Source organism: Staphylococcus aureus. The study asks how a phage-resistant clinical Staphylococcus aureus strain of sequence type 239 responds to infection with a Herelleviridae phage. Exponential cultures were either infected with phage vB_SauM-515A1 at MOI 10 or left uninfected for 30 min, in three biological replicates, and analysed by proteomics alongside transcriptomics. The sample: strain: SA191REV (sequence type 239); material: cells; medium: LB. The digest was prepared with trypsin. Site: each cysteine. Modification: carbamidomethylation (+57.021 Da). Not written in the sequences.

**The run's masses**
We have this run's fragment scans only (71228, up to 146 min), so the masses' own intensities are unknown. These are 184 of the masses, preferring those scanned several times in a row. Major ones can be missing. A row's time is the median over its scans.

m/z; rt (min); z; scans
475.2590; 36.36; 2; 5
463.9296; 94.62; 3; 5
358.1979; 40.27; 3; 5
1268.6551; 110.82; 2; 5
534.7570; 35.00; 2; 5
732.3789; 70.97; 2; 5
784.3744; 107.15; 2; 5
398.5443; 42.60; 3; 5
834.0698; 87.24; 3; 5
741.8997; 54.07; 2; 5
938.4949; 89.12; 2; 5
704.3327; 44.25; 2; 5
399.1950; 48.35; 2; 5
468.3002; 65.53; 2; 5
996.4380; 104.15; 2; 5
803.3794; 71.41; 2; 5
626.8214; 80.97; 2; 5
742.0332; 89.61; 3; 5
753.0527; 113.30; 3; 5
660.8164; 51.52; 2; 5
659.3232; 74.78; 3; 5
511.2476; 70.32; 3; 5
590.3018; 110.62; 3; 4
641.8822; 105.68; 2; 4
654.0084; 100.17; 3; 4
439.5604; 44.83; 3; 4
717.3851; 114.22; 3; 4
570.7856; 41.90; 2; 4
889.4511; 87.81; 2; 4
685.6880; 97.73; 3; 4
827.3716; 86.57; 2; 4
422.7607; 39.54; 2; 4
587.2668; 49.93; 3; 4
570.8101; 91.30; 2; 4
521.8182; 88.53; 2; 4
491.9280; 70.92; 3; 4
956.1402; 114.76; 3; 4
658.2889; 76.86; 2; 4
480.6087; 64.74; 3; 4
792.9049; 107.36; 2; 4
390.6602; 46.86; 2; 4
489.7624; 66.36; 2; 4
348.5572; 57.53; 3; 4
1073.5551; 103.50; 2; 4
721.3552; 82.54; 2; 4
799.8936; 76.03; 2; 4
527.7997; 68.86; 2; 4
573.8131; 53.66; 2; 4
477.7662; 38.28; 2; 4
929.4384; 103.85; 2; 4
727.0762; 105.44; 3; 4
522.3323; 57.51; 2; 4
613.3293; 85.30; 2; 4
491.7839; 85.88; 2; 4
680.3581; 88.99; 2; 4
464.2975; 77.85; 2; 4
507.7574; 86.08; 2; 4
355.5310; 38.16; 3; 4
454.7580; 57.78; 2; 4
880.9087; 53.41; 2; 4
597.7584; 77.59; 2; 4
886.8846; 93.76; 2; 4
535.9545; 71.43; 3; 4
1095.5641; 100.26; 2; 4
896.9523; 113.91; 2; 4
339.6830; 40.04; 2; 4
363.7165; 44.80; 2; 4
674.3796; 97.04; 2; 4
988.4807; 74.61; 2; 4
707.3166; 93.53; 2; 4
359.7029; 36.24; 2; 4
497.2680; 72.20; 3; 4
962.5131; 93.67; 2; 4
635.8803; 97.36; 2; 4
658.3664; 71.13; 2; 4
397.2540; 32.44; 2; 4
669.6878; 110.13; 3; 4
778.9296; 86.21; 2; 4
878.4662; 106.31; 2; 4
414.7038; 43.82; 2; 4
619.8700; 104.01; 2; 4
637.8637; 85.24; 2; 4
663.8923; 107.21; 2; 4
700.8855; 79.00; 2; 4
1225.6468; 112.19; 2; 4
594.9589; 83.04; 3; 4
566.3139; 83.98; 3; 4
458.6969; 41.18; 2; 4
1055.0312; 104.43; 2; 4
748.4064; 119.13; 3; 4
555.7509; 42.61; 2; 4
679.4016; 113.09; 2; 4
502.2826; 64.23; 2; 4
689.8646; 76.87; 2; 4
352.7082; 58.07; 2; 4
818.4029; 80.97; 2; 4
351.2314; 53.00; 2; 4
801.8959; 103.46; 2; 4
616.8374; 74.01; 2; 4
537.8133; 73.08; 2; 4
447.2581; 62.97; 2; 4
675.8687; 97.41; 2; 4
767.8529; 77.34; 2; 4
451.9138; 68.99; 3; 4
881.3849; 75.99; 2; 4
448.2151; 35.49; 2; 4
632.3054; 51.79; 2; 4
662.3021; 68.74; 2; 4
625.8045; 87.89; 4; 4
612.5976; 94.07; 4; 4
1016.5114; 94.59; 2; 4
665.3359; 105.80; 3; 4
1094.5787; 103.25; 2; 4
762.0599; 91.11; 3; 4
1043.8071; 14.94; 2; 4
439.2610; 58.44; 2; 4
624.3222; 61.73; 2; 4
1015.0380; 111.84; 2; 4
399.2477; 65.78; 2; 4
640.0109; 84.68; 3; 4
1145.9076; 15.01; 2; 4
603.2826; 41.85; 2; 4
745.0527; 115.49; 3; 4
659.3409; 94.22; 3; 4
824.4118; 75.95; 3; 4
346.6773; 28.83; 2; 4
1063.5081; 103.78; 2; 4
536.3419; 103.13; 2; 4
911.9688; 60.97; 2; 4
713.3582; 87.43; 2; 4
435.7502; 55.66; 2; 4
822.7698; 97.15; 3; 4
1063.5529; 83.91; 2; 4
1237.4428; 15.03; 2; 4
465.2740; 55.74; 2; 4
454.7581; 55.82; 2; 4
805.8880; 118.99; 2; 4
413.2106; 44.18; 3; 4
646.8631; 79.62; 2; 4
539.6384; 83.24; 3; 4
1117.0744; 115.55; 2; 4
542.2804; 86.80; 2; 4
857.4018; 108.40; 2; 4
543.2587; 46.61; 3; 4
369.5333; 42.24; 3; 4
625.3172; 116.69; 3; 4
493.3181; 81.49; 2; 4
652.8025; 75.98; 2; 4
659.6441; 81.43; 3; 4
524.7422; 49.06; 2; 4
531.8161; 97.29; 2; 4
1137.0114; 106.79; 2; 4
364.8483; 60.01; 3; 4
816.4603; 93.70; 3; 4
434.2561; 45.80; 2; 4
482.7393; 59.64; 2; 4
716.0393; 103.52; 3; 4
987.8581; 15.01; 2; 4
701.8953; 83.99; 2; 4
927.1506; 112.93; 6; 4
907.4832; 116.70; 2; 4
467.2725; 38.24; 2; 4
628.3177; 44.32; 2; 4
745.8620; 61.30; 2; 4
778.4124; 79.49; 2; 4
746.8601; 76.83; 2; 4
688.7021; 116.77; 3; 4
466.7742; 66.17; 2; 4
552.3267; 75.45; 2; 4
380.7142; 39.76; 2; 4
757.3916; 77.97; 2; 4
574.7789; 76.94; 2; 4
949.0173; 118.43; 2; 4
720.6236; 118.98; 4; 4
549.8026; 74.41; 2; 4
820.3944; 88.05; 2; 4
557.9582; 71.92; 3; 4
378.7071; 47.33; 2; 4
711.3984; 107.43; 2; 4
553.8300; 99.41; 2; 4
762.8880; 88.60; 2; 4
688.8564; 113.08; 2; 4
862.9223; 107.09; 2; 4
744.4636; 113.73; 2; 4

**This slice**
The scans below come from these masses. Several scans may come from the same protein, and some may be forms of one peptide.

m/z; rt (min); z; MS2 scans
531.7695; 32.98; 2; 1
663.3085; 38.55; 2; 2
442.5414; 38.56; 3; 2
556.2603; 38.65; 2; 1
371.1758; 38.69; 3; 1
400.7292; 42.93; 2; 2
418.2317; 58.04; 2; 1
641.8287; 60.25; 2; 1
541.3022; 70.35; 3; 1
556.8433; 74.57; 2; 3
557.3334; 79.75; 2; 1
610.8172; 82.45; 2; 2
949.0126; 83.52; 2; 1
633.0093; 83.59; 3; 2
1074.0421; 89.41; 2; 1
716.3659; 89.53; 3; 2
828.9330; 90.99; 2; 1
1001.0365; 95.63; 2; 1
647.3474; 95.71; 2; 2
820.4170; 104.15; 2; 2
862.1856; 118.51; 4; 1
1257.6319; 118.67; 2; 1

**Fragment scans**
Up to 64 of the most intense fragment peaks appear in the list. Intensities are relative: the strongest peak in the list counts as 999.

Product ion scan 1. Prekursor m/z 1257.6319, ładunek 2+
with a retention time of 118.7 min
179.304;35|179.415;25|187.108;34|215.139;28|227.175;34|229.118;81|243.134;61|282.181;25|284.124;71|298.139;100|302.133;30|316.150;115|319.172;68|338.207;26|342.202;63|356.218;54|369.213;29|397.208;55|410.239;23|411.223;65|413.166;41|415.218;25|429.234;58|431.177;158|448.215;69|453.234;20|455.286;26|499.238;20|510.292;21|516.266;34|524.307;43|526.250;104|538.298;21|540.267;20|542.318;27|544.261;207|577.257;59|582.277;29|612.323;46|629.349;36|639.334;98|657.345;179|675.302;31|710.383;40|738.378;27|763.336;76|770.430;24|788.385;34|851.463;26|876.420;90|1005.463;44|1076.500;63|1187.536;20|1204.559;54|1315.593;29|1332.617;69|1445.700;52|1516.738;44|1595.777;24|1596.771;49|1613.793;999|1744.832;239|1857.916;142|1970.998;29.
ID: IDSVEILMPALQQAELWEESGR
Estimated confidence: almost certain, 99%
Labelled peaks:
187.108: internal SV
215.139: internal EI-CO
227.175: internal IL
229.118: b2
243.134: internal EI
282.181: internal PAL
284.124: internal DSV-H2O
298.139: b3-H2O
302.133: internal DSV
316.150: b3
319.172: y3
338.207: internal EIL-H2O
342.202: internal VEI
356.218: internal EIL
397.208: b4-H2O
410.239: internal PALQ
415.218: b4
429.234: internal SVEI
431.177: internal DSVE
448.215: y4
455.286: internal VEIL
516.266: a5
526.250: b5-H2O
538.298: internal PALQQ
544.261: b5
577.257: y5
629.349: a6
639.334: b6-H2O
657.345: b6
763.336: y6
770.430: b7
876.420: y7
1005.463: y8
1076.500: y9
1187.536: y10-NH3
1204.559: y10
1315.593: y11-NH3
1332.617: y11
1445.700: y12
1516.738: y13
1595.777: y14-H2O
1596.771: y14-NH3
1613.793: y14
1744.832: y15
1857.916: y16
1970.998: y17

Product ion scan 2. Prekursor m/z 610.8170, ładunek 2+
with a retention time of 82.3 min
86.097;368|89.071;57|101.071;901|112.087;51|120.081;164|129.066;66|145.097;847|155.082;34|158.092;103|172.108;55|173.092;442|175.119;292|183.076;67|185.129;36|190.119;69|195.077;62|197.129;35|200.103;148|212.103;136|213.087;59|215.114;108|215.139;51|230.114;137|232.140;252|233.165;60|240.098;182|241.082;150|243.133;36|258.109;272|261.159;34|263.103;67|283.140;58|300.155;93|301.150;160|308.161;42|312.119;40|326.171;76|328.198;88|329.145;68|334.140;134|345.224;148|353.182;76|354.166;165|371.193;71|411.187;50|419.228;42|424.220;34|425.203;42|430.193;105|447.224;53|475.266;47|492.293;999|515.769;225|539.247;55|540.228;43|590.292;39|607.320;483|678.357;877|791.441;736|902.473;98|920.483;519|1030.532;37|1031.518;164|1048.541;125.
ID: TAQELADFLGR
Estimated confidence: almost certain, 99%
Labelled peaks:
86.097: imm(L/I)
101.071: imm(Q)
112.087: imm(R-NH3)
120.081: imm(F)
145.097: a2
155.082: b2-H2O
158.092: y1-NH3
172.108: internal AQ-CO
173.092: b2
175.119: y1
185.129: internal LA
200.103: internal AQ
215.114: y2-NH3
215.139: internal EL-CO
230.114: internal QE-CO
232.140: y2
233.165: internal FL-CO
240.098: internal QE-H2O
243.133: internal EL
258.109: internal QE
261.159: internal FL
263.103: internal DF
283.140: b3-H2O
300.155: internal LAD
301.150: b3
328.198: y3-NH3
329.145: internal AQE
334.140: internal ADF
345.224: y3
353.182: internal QEL-H2O
371.193: internal QEL
430.193: b4
447.224: internal LADF
475.266: y4-NH3
492.293: y4
515.769: y9-H2O++
590.292: y5-NH3
607.320: y5
678.357: y6
791.441: y7
902.473: y8-H2O
920.483: y8
1030.532: y9-H2O
1031.518: y9-NH3
1048.541: y9

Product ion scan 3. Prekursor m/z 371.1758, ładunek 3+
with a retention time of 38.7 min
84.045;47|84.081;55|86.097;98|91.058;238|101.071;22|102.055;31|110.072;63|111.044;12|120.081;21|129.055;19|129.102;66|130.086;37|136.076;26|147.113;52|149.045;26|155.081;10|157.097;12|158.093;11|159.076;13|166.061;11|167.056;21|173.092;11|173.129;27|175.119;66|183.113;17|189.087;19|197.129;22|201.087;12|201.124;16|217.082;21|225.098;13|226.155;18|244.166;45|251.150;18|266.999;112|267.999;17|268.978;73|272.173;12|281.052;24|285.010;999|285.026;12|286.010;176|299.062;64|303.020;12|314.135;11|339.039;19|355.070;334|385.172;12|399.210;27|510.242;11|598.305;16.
ID: PSEAEAQSHR
Estimated confidence: more likely than not, 75%
Alternatives: other (less likely, 25%)
Labelled peaks:
84.045: imm(E-H2O)
101.071: imm(Q)
102.055: imm(E)
110.072: imm(H)
157.097: a2
158.093: y1-NH3
175.119: y1
314.135: b3
385.172: b4
399.210: y3
510.242: y4-NH3
598.305: y5

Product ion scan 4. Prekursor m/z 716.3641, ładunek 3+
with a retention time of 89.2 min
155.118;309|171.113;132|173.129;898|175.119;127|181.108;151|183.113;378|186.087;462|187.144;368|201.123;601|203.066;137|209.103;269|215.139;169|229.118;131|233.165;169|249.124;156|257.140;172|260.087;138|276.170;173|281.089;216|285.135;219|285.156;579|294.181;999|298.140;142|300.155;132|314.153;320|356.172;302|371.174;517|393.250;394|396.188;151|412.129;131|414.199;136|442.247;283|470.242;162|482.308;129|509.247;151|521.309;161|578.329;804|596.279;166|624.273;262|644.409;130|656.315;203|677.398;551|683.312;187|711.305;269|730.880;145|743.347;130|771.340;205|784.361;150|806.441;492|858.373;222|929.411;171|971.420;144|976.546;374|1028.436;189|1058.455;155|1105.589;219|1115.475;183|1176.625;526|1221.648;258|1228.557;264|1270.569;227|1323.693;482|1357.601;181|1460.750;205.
ID: LSDGSGVAHFAEGIEVGQVFK
Estimated confidence: almost certain, 99%
Labelled peaks:
171.113: internal VA
173.129: a2
181.108: internal AH-CO
183.113: b2-H2O
186.087: internal GQ
201.123: b2
203.066: internal SD
209.103: internal AH
229.118: internal EV
257.140: internal HF-CO
260.087: internal SDG
276.170: y2-H2O
285.135: internal HF
285.156: internal VGQ
294.181: y2
298.140: b3-H2O
300.155: internal EGI
356.172: internal AHF
393.250: y3
414.199: internal EVGQ
521.309: y4
578.329: y5
677.398: y6
730.880: y13++
806.441: y7
976.546: y9
1105.589: y10
1176.625: y11
1228.557: b13
1323.693: y12
1460.750: y13

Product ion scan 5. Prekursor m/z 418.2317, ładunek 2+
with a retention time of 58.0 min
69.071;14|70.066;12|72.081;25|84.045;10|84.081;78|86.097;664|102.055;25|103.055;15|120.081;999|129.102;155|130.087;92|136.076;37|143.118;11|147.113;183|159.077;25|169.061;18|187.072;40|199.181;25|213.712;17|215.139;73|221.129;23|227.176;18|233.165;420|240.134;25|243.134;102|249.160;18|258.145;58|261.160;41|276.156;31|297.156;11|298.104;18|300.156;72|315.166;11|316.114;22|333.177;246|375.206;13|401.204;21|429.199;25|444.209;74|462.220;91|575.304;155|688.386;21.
ID: FILEGEK
Estimated confidence: almost certain, 99%
Labelled peaks:
84.045: imm(E-H2O)
84.081: imm(K-NH3)
86.097: imm(L/I)
102.055: imm(E)
120.081: imm(F)
129.102: y1-H2O
130.087: y1-NH3
147.113: y1
159.077: internal EG-CO
169.061: internal EG-H2O
187.072: internal EG
199.181: internal IL-CO
215.139: internal LE-CO
227.176: internal IL
233.165: a2
243.134: internal LE
258.145: y2-H2O
261.160: b2
276.156: y2
298.104: internal EGE-H2O
300.156: internal LEG
315.166: y3-H2O
316.114: internal EGE
333.177: y3
429.199: internal LEGE
444.209: y4-H2O
462.220: y4
575.304: y5
688.386: y6

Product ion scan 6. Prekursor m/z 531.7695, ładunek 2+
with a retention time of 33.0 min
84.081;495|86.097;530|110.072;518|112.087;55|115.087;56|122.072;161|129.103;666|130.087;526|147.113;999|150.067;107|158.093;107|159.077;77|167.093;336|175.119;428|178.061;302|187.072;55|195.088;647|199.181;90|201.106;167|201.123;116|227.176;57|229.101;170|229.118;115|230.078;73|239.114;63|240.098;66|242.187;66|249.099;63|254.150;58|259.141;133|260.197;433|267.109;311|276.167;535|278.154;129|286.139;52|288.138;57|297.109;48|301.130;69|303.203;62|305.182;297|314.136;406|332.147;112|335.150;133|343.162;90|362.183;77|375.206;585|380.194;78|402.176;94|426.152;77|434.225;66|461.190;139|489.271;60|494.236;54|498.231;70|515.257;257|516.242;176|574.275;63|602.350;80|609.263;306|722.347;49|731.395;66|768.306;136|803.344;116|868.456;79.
ID: GHHEINDIK
Estimated confidence: almost certain, 99%
Labelled peaks:
84.081: imm(K-NH3)
86.097: imm(L/I)
110.072: imm(H)
129.103: y1-H2O
130.087: y1-NH3
147.113: y1
167.093: a2
195.088: b2
201.123: internal DI-CO
229.118: internal DI
230.078: internal ND
239.114: internal HE-CO
242.187: y2-H2O
249.099: internal HE-H2O
260.197: y2
267.109: internal HE
314.136: b3-H2O
332.147: b3
343.162: internal IND
362.183: internal HEI-H2O
380.194: internal HEI
402.176: b7++
461.190: b4
489.271: y4
494.236: internal HEIN
574.275: b5
602.350: y5
731.395: y6
803.344: b7
868.456: y7

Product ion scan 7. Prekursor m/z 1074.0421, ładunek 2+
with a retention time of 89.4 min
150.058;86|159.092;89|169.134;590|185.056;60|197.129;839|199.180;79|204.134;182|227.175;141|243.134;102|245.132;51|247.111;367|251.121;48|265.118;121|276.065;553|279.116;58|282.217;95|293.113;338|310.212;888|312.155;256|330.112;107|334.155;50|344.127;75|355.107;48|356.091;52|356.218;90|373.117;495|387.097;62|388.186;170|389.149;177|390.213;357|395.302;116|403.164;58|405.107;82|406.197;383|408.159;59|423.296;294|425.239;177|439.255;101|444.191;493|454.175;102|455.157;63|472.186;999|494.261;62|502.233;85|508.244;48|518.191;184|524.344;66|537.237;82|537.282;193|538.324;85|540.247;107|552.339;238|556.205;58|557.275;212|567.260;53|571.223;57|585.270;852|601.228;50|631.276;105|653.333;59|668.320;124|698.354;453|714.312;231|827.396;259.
ID: LSDGSGVAHFAEGIEVGQVFK
Estimated confidence: about even, 60%
Alternatives: other (about even, 40%)
Labelled peaks:
653.333: y12-H2O++

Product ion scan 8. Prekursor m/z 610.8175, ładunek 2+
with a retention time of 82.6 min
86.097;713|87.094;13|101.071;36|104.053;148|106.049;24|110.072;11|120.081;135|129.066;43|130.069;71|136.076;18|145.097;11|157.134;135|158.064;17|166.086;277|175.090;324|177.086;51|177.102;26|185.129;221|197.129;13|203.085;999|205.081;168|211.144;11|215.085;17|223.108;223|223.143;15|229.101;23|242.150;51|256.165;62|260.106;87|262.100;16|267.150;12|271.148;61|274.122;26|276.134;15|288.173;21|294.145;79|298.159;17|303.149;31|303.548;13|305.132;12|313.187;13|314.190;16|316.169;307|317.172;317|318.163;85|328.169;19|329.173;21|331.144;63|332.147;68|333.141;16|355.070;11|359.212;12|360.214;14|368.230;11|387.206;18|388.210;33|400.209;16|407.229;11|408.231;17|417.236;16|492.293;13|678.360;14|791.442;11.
The same precursor as scan 2 and at about the same time. Shared peaks include that scan's y4, y6 and y7.
ID: TAQELADFLGR
Estimated confidence: highly likely, 90%
Labelled peaks:
86.097: imm(L/I)
101.071: imm(Q)
120.081: imm(F)
145.097: a2
492.293: y4
678.360: y6
791.442: y7

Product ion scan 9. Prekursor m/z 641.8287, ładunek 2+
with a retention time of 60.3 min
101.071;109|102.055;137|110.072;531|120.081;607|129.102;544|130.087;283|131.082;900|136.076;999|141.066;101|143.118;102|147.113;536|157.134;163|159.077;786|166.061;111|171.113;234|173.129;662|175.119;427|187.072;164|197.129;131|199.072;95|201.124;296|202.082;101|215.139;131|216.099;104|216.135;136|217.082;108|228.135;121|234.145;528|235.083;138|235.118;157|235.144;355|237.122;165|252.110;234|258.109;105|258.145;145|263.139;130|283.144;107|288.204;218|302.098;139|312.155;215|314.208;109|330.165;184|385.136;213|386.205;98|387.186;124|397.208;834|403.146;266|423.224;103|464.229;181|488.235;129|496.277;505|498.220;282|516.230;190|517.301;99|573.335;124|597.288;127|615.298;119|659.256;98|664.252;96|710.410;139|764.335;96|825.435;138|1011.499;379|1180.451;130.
ID: SAIGEDTIVYSK
Estimated confidence: almost certain, 99%
Labelled peaks:
102.055: imm(E)
129.102: y1-H2O
130.087: y1-NH3
131.082: a2
136.076: imm(Y)
141.066: b2-H2O
147.113: y1
159.077: b2
216.135: y2-H2O
234.145: y2
302.098: internal GED
312.155: internal DTI-H2O
314.208: internal TIV
330.165: internal DTI
397.208: y3
403.146: internal GEDT
496.277: y4
710.410: y6
825.435: y7
1011.499: y9

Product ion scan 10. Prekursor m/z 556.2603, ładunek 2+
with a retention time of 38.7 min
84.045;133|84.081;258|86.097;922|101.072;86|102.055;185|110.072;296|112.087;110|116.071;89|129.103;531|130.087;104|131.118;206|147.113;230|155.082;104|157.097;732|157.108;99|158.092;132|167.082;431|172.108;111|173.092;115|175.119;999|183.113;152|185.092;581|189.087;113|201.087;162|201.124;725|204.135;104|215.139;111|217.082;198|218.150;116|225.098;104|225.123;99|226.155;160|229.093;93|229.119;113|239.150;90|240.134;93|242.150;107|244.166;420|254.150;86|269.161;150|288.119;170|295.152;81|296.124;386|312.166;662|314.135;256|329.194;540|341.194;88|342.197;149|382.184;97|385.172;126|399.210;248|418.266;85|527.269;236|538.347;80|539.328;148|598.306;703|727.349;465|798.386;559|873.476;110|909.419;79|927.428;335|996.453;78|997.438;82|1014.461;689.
ID: PSEAEAQSHR
Estimated confidence: almost certain, 99%
Labelled peaks:
84.045: imm(E-H2O)
101.072: imm(Q)
102.055: imm(E)
110.072: imm(H)
112.087: imm(R-NH3)
157.097: a2
157.108: y1-H2O
158.092: y1-NH3
167.082: b2-H2O
173.092: internal EA-CO
175.119: y1
185.092: b2
189.087: internal SE-CO
201.087: internal EA
217.082: internal SE
225.098: internal SH
288.119: internal SEA
295.152: y2-NH3
296.124: b3-H2O
314.135: b3
382.184: y3-NH3
385.172: b4
399.210: y3
527.269: y4
598.306: y5
727.349: y6
798.386: y7
909.419: y8-H2O
927.428: y8
996.453: y9-H2O
997.438: y9-NH3
1014.461: y9

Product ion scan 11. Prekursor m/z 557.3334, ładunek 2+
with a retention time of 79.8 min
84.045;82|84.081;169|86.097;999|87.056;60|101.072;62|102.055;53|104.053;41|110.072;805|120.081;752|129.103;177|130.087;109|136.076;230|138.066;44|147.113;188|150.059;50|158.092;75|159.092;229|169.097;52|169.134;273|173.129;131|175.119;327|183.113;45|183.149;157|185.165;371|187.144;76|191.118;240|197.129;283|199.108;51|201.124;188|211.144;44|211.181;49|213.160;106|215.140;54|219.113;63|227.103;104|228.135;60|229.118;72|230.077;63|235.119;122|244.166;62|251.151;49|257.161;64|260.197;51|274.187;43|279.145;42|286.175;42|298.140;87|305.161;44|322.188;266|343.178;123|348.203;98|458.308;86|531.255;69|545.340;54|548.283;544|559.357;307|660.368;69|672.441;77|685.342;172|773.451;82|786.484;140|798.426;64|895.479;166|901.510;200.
ID: VLN[+0.9840]NITAIVR
Estimated confidence: almost certain, 98%
Labelled peaks:
86.097: imm(L/I)
87.056: imm(N)
158.092: y1-NH3
175.119: y1
185.165: a2
213.160: b2
257.161: y2-NH3
274.187: y2
286.175: internal ITA
458.308: y4
559.357: y5
672.441: y6
786.484: y7
901.510: y8

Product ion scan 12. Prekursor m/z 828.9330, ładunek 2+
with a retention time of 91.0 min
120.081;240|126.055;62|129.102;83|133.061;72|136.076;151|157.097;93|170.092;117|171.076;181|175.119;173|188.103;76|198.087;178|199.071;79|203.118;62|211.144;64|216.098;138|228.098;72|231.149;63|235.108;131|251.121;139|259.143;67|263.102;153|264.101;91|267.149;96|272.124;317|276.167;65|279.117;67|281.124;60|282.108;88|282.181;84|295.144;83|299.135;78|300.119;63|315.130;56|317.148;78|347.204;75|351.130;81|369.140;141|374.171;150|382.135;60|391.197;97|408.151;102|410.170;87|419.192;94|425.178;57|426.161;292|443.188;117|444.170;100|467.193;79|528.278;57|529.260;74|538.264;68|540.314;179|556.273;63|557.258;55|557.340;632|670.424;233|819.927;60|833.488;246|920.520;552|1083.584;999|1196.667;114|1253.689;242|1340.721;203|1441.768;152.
ID: QSTSGIYSYLPLATR
Estimated confidence: almost certain, 99%
Labelled peaks:
136.076: imm(Y)
175.119: y1
188.103: a2
198.087: b2-H2O
199.071: b2-NH3
211.144: internal LP
216.098: b2
259.143: y2-NH3
276.167: y2
282.181: internal PLA
299.135: b3-H2O
300.119: b3-NH3
317.148: b3
347.204: y3
443.188: b5-H2O
444.170: b5-NH3
540.314: y5-NH3
556.273: b6-H2O
557.258: b6-NH3
557.340: y5
670.424: y6
819.927: precursor-H2O++
833.488: y7
920.520: y8
1083.584: y9
1196.667: y10
1253.689: y11
1340.721: y12
1441.768: y13

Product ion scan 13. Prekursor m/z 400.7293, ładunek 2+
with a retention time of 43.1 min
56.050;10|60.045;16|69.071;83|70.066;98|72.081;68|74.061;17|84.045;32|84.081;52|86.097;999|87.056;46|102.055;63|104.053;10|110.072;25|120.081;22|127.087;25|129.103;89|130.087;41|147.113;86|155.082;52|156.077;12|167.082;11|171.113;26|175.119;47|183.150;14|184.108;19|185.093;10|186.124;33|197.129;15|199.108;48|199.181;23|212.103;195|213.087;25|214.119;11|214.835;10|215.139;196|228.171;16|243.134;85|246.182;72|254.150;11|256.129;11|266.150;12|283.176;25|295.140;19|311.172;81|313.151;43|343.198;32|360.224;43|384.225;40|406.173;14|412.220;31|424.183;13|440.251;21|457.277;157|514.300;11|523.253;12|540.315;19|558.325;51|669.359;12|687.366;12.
ID: IETPNVK
Estimated confidence: almost certain, 99%
Labelled peaks:
70.066: imm(P)
72.081: imm(V)
74.061: imm(T)
84.045: imm(E-H2O)
84.081: imm(K-NH3)
86.097: imm(L/I)
87.056: imm(N)
102.055: imm(E)
129.103: y1-H2O
130.087: y1-NH3
147.113: y1
171.113: internal TP-CO
184.108: internal PN-CO
186.124: internal NV-CO
199.108: internal TP
212.103: internal PN
214.119: internal NV
215.139: a2
228.171: y2-H2O
243.134: b2
246.182: y2
295.140: internal TPN-H2O
311.172: internal PNV
313.151: internal TPN
343.198: y3-NH3
360.224: y3
412.220: internal TPNV
440.251: y4-NH3
457.277: y4
540.315: y5-H2O
558.325: y5
669.359: y6-H2O
687.366: y6

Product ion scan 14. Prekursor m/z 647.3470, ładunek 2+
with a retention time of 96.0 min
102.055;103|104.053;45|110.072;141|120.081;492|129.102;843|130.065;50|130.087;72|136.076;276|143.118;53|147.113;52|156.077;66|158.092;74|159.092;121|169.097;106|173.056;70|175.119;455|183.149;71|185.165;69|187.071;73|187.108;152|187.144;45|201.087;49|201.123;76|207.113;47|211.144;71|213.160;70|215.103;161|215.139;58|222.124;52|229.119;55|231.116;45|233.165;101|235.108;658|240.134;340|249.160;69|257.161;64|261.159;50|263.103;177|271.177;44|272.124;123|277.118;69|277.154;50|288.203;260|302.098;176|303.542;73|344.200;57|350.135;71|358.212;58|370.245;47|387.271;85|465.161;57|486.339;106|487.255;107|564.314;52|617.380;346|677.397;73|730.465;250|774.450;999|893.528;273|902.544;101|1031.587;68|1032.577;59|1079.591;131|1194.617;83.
ID: VDGEYIMVLVR
Estimated confidence: almost certain, 99%
Labelled peaks:
102.055: imm(E)
104.053: imm(M)
136.076: imm(Y)
158.092: y1-NH3
175.119: y1
187.108: a2
215.103: b2
257.161: y2-NH3
272.124: b3
302.098: internal DGE
344.200: internal IMV
350.135: internal GEY
370.245: y3-NH3
387.271: y3
465.161: internal DGEY
486.339: y4
617.380: y5
730.465: y6
893.528: y7
1079.591: y9
1194.617: y10

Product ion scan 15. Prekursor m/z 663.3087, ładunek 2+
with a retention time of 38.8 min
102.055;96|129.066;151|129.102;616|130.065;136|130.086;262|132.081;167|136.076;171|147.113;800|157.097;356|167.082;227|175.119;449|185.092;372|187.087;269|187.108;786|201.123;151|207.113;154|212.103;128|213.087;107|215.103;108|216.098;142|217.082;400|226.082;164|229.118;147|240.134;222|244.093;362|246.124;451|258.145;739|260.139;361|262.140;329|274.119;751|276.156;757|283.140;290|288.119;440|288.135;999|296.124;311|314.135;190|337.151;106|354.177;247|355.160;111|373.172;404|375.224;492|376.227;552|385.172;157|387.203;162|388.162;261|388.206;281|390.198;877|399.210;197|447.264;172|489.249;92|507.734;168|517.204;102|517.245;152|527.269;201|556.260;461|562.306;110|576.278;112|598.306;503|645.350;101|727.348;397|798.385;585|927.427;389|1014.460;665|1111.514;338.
Against scan 10, the neutral mass is about 214.10 Da heavier. Shared peaks include scan 10's y1, y3, y4, y5, y6, y7, y8 and y9.
ID: DVPSEAEAQSHR
Estimated confidence: almost certain, 99%
Labelled peaks:
102.055: imm(E)
175.119: y1
187.108: a2
215.103: b2
288.119: internal SEA
296.124: internal PSE-H2O
314.135: internal PSE
385.172: internal PSEA
399.210: y3
507.734: y9++
527.269: y4
556.260: y10++
598.306: y5
727.348: y6
798.385: y7
927.427: y8
1014.460: y9
1111.514: y10

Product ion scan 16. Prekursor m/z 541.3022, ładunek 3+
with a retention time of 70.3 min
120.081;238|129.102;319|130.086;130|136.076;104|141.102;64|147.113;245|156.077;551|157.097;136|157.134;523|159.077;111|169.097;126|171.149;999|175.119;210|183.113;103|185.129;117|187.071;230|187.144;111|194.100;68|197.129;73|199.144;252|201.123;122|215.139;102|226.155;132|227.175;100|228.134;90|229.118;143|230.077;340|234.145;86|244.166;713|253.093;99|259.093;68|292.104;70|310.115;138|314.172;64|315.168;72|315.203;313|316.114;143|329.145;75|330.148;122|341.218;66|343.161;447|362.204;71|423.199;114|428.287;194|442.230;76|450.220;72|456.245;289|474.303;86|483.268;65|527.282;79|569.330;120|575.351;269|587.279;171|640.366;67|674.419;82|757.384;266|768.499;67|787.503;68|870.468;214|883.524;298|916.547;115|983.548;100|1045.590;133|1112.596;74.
ID: ALGPTHEELVTSIVR
Estimated confidence: highly likely, 90%
Labelled peaks:
157.134: a2
175.119: y1
185.129: b2
474.303: y4
575.351: y5
674.419: y6
787.503: y7
916.547: y8
1045.590: y9

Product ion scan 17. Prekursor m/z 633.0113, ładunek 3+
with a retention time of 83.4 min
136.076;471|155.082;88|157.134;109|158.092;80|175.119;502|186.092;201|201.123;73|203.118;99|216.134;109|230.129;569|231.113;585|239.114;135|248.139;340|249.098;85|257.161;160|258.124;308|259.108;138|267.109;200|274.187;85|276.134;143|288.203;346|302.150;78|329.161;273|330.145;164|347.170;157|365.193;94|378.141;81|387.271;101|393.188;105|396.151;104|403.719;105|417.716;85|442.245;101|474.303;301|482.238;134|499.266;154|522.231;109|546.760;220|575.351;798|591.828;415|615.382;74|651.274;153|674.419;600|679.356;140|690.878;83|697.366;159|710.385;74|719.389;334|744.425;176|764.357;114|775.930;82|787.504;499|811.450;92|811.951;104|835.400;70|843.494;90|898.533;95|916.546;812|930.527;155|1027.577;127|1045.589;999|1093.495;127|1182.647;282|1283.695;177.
Against scan 16, this peptide measures about 275.13 Da heavier. Shared peaks include scan 16's y1, y4, y5, y6, y7, y8 and y9.
ID: QFALGPTHEELVTSIVR
Estimated confidence: almost certain, 99%
Labelled peaks:
155.082: internal GP
158.092: y1-NH3
175.119: y1
201.123: internal VT
239.114: internal TH
248.139: a2
249.098: internal HE-H2O
257.161: y2-NH3
258.124: b2-H2O
259.108: b2-NH3
267.109: internal HE
274.187: y2
276.134: b2
329.161: b3-H2O
330.145: b3-NH3
347.170: b3
378.141: internal HEE-H2O
387.271: y3
393.188: internal GPTH
396.151: internal HEE
417.716: b8-H2O++
442.245: b4-H2O
474.303: y4
482.238: b9-H2O++
499.266: b5-H2O
546.760: b10-H2O++
575.351: y5
591.828: y10++
674.419: y6
690.878: y12++
697.366: b7-H2O
710.385: y13-H2O++
719.389: y13++
775.930: y14++
787.504: y7
811.450: y15++
811.951: y15++ isotope
898.533: y8-H2O
916.546: y8
1027.577: y9-H2O
1045.589: y9
1093.495: b10-NH3
1182.647: y10
1283.695: y11
Likely also present: DGYSVEVIDLR [z=2] - y2 288.203, y5 615.382, y6 744.425, y7 843.494, y8 930.527

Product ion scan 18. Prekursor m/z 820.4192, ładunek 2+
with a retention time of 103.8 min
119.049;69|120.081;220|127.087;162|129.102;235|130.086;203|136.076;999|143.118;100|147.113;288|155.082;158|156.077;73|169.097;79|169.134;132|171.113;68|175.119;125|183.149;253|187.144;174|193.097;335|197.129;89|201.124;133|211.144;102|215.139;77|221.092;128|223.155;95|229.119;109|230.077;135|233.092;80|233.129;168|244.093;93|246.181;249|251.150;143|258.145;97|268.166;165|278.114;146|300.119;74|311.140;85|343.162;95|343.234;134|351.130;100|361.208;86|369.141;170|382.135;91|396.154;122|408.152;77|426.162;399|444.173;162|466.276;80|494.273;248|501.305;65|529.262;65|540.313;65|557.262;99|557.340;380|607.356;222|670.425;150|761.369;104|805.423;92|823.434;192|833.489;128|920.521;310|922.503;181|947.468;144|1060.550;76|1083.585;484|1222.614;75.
Compared with scan 12, this peptide measures about 17.03 Da lighter. Recurring here: that scan's y1, y5, y6, y7, y8 and y9. Moved by the same mass: that scan's b3 to 300.119.
ID: [-17.0265]-QSTSGIYSYLPLATR
Estimated confidence: almost certain, 99%
Labelled peaks:
136.076: imm(Y)
175.119: y1
300.119: b3
369.141: b4-H2O
426.162: b5-H2O
444.173: b5
529.262: a6
540.313: y5-NH3
557.262: b6
557.340: y5
670.425: y6
833.489: y7
920.521: y8
1083.585: y9
Likely also present: SGLVHISEVADNYVENVEEHLSVGDEVDVK [z=4] - y1 147.113, y2 246.181, b3 258.145, y3 361.208, b5 494.273, b6 607.356, y7 761.369, b8 823.434, b9 922.503, y9 947.468, y10 1060.550, b12 1222.614

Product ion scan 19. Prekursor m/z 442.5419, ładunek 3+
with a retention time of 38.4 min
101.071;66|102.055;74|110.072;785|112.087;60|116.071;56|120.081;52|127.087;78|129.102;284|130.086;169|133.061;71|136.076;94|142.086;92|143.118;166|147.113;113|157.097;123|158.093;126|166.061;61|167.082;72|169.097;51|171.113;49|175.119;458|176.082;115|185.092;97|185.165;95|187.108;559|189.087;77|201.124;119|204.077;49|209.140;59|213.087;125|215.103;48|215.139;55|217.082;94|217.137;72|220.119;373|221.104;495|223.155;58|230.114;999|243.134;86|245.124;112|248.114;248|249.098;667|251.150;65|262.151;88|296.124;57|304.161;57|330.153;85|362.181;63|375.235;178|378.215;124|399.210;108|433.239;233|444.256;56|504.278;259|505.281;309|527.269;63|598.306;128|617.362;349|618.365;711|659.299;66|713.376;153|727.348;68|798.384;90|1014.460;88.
Same neutral mass as scan 15, in a different charge state and at about the same time. Shared peaks include scan 15's b2, y1, y3, y4, y5, y6, y7 and y9.
ID: DVPSEAEAQSHR
Estimated confidence: almost certain, 98%
Labelled peaks:
101.071: imm(Q)
102.055: imm(E)
110.072: imm(H)
112.087: imm(R-NH3)
158.093: y1-NH3
175.119: y1
187.108: a2
215.103: b2
399.210: y3
527.269: y4
598.306: y5
727.348: y6
798.384: y7
1014.460: y9

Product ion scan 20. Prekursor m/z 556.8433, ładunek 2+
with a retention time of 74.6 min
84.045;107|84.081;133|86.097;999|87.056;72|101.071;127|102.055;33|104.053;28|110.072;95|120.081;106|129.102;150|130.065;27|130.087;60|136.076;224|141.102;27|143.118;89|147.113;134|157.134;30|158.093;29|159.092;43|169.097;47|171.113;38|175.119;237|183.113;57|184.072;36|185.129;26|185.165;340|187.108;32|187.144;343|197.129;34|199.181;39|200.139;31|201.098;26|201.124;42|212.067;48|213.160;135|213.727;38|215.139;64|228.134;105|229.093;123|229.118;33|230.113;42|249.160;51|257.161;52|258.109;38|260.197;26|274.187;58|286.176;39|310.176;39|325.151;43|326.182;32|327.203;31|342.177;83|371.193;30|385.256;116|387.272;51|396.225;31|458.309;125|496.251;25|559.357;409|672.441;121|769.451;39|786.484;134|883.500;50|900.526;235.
Compared with scan 11, this peptide measures about 0.98 Da lighter. Recurring here: that scan's b2, y1, y2, y4, y5, y6 and y7. Moved by the same mass: scan 11's y8 to 900.526.
ID: VLNNITAIVR
Estimated confidence: almost certain, 99%
Labelled peaks:
86.097: imm(L/I)
87.056: imm(N)
157.134: internal AI-CO
158.093: y1-NH3
175.119: y1
185.129: internal AI
185.165: a2
187.144: internal IT-CO
197.129: internal IT-H2O
200.139: internal LN-CO
201.098: internal NN-CO
213.160: b2
215.139: internal IT
228.134: internal LN
229.093: internal NN
257.161: y2-NH3
274.187: y2
286.176: internal ITA
310.176: b3-NH3
327.203: b3
342.177: internal LNN
387.272: y3
458.309: y4
559.357: y5
672.441: y6
769.451: y7-NH3
786.484: y7
883.500: y8-NH3
900.526: y8

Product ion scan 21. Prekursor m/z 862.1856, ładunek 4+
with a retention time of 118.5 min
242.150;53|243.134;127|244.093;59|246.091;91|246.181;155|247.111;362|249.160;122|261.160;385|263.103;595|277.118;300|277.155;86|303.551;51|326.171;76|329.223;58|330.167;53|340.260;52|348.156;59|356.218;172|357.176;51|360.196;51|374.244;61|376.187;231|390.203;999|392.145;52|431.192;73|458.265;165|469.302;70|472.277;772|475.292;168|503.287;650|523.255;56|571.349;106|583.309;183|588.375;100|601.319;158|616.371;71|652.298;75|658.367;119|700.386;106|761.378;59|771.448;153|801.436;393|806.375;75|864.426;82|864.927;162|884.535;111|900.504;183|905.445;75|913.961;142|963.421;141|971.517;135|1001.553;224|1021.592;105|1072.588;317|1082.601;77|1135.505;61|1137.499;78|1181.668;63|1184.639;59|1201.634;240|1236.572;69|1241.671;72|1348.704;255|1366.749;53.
ID: IYADNFVQDLNNLVVGANEDGYHLINVNVGR
Estimated confidence: highly likely, 90%
Labelled peaks:
249.160: a2
277.155: b2
658.367: y6
771.448: y7
806.375: b7-NH3
864.426: y16++
864.927: y16++ isotope
884.535: y8
905.445: y17-NH3++
913.961: y17++
1021.592: y9
1241.671: y11
Likely also present: DFIFEATVTVEPEVK [z=2] - y2 246.181, b2 263.103, b3 376.187, y4 472.277, b4 523.255, y5 601.319, b5 652.298, y6 700.386, y7 801.436, y8 900.504, y9 1001.553, y10 1072.588, y11 1201.634, y12 1348.704

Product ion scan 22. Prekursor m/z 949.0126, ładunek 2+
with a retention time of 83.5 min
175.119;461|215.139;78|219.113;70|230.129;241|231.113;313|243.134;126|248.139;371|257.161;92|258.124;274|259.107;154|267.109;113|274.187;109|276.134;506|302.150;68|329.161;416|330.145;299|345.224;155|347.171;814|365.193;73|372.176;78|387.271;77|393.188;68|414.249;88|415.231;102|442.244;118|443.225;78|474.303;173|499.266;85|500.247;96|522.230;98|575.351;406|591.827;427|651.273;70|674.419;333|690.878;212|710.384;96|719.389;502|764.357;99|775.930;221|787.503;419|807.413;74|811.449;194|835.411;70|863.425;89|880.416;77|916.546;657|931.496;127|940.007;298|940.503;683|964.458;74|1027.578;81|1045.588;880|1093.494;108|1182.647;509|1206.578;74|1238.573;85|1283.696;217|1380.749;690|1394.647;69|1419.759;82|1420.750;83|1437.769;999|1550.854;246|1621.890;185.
Same neutral mass as scan 17, in a different charge state and at about the same time. Shared peaks include that scan's y9, y10, y10++, y11, y12++, y13++, y14++ and y15++.
ID: QFALGPTHEELVTSIVR
Estimated confidence: almost certain, 99%
Labelled peaks:
175.119: y1
215.139: internal EL-CO
219.113: internal FA
243.134: internal EL
248.139: a2
257.161: y2-NH3
258.124: b2-H2O
259.107: b2-NH3
267.109: internal HE
274.187: y2
276.134: b2
329.161: b3-H2O
330.145: b3-NH3
347.171: b3
372.176: internal EEL
387.271: y3
393.188: internal GPTH
442.244: b4-H2O
443.225: b4-NH3
474.303: y4
499.266: b5-H2O
500.247: b5-NH3
575.351: y5
591.827: y10++
674.419: y6
690.878: y12++
710.384: y13-H2O++
719.389: y13++
775.930: y14++
787.503: y7
811.449: y15++
835.411: b8-NH3
916.546: y8
940.007: precursor-H2O++
940.503: precursor-NH3++
964.458: b9-NH3
1027.578: y9-H2O
1045.588: y9
1093.494: b10-NH3
1182.647: y10
1206.578: b11-NH3
1283.696: y11
1380.749: y12
1419.759: y13-H2O
1420.750: y13-NH3
1437.769: y13
1550.854: y14
1621.890: y15

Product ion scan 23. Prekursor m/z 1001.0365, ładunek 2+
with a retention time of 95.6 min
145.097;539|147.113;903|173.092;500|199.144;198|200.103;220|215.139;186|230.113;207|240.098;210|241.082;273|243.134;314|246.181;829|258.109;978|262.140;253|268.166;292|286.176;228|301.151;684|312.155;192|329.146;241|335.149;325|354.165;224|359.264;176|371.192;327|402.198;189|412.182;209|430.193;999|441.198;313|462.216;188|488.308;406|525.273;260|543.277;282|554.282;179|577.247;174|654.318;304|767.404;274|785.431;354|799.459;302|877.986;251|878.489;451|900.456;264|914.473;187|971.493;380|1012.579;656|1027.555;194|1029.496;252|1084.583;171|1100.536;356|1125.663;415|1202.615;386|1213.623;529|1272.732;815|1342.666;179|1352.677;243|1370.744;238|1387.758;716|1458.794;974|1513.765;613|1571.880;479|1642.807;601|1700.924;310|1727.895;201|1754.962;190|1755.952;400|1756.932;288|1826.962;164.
Relative to scan 8, the neutral mass is about 780.44 Da heavier. Shifted by that mass: scan 8's y4 to 1272.732 (y11 here), y6 to 1458.794 (y13 here), y7 to 1571.880 (y14 here).
ID: TAQELADFLGRPVDEIVK
Estimated confidence: almost certain, 99%
Labelled peaks:
145.097: a2
147.113: y1
173.092: b2
200.103: internal AQ
215.139: internal EL-CO
230.113: internal QE-CO
240.098: internal QE-H2O
243.134: internal EL
246.181: y2
258.109: internal QE
301.151: b3
312.155: internal PVD
329.146: internal AQE
359.264: y3
371.192: internal QEL
402.198: a4
412.182: b4-H2O
430.193: b4
441.198: internal PVDE
488.308: y4
525.273: b5-H2O
543.277: b5
554.282: internal PVDEI
799.459: y7
1012.579: y9
1029.496: b10-NH3
1125.663: y10
1202.615: b11
1272.732: y11
1370.744: y12-NH3
1387.758: y12
1458.794: y13
1513.765: b14
1571.880: y14
1642.807: b15
1700.924: y15

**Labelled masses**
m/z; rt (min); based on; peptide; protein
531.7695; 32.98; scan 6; GHHEINDIK; proS
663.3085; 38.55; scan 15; DVPSEAEAQSHR; proS
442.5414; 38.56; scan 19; DVPSEAEAQSHR; proS
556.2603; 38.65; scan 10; PSEAEAQSHR; proS
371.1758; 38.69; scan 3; PSEAEAQSHR (uncertain); proS, if the peptide is right
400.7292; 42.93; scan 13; IETPNVK; proS
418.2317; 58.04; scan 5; FILEGEK; proS
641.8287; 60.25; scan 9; SAIGEDTIVYSK; proS
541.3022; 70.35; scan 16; ALGPTHEELVTSIVR; proS
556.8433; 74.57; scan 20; VLNNITAIVR; proS
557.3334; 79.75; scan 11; VLN[+0.9840]NITAIVR; proS
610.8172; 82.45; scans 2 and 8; TAQELADFLGR; proS
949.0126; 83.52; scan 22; QFALGPTHEELVTSIVR; proS
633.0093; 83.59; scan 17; QFALGPTHEELVTSIVR; proS
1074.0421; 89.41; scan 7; LSDGSGVAHFAEGIEVGQVFK (uncertain); proS, if the peptide is right
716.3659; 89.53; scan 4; LSDGSGVAHFAEGIEVGQVFK; proS
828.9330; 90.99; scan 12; QSTSGIYSYLPLATR; proS
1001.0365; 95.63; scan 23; TAQELADFLGRPVDEIVK; proS
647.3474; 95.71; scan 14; VDGEYIMVLVR; proS
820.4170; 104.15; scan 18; [-17.0265]-QSTSGIYSYLPLATR; proS
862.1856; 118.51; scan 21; IYADNFVQDLNNLVVGANEDGYHLINVNVGR; proS
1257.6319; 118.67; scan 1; IDSVEILMPALQQAELWEESGR; proS

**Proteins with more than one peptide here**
- Scans 1, 2, 4, 5, 6, 8, 9, 10, 11, 12, 13, 14, 15, 16, 17, 18, 19, 20, 21, 22 and 23: 16 peptides of Proline--tRNA ligase (proS, Q99UK9). These scans cover residues 13-24, 34-58, 64-85, 103-119, 214-225, 255-279, 285-304, 343-373 and 385-412 of its 567 residues. Scans 3 and 7 may belong here too.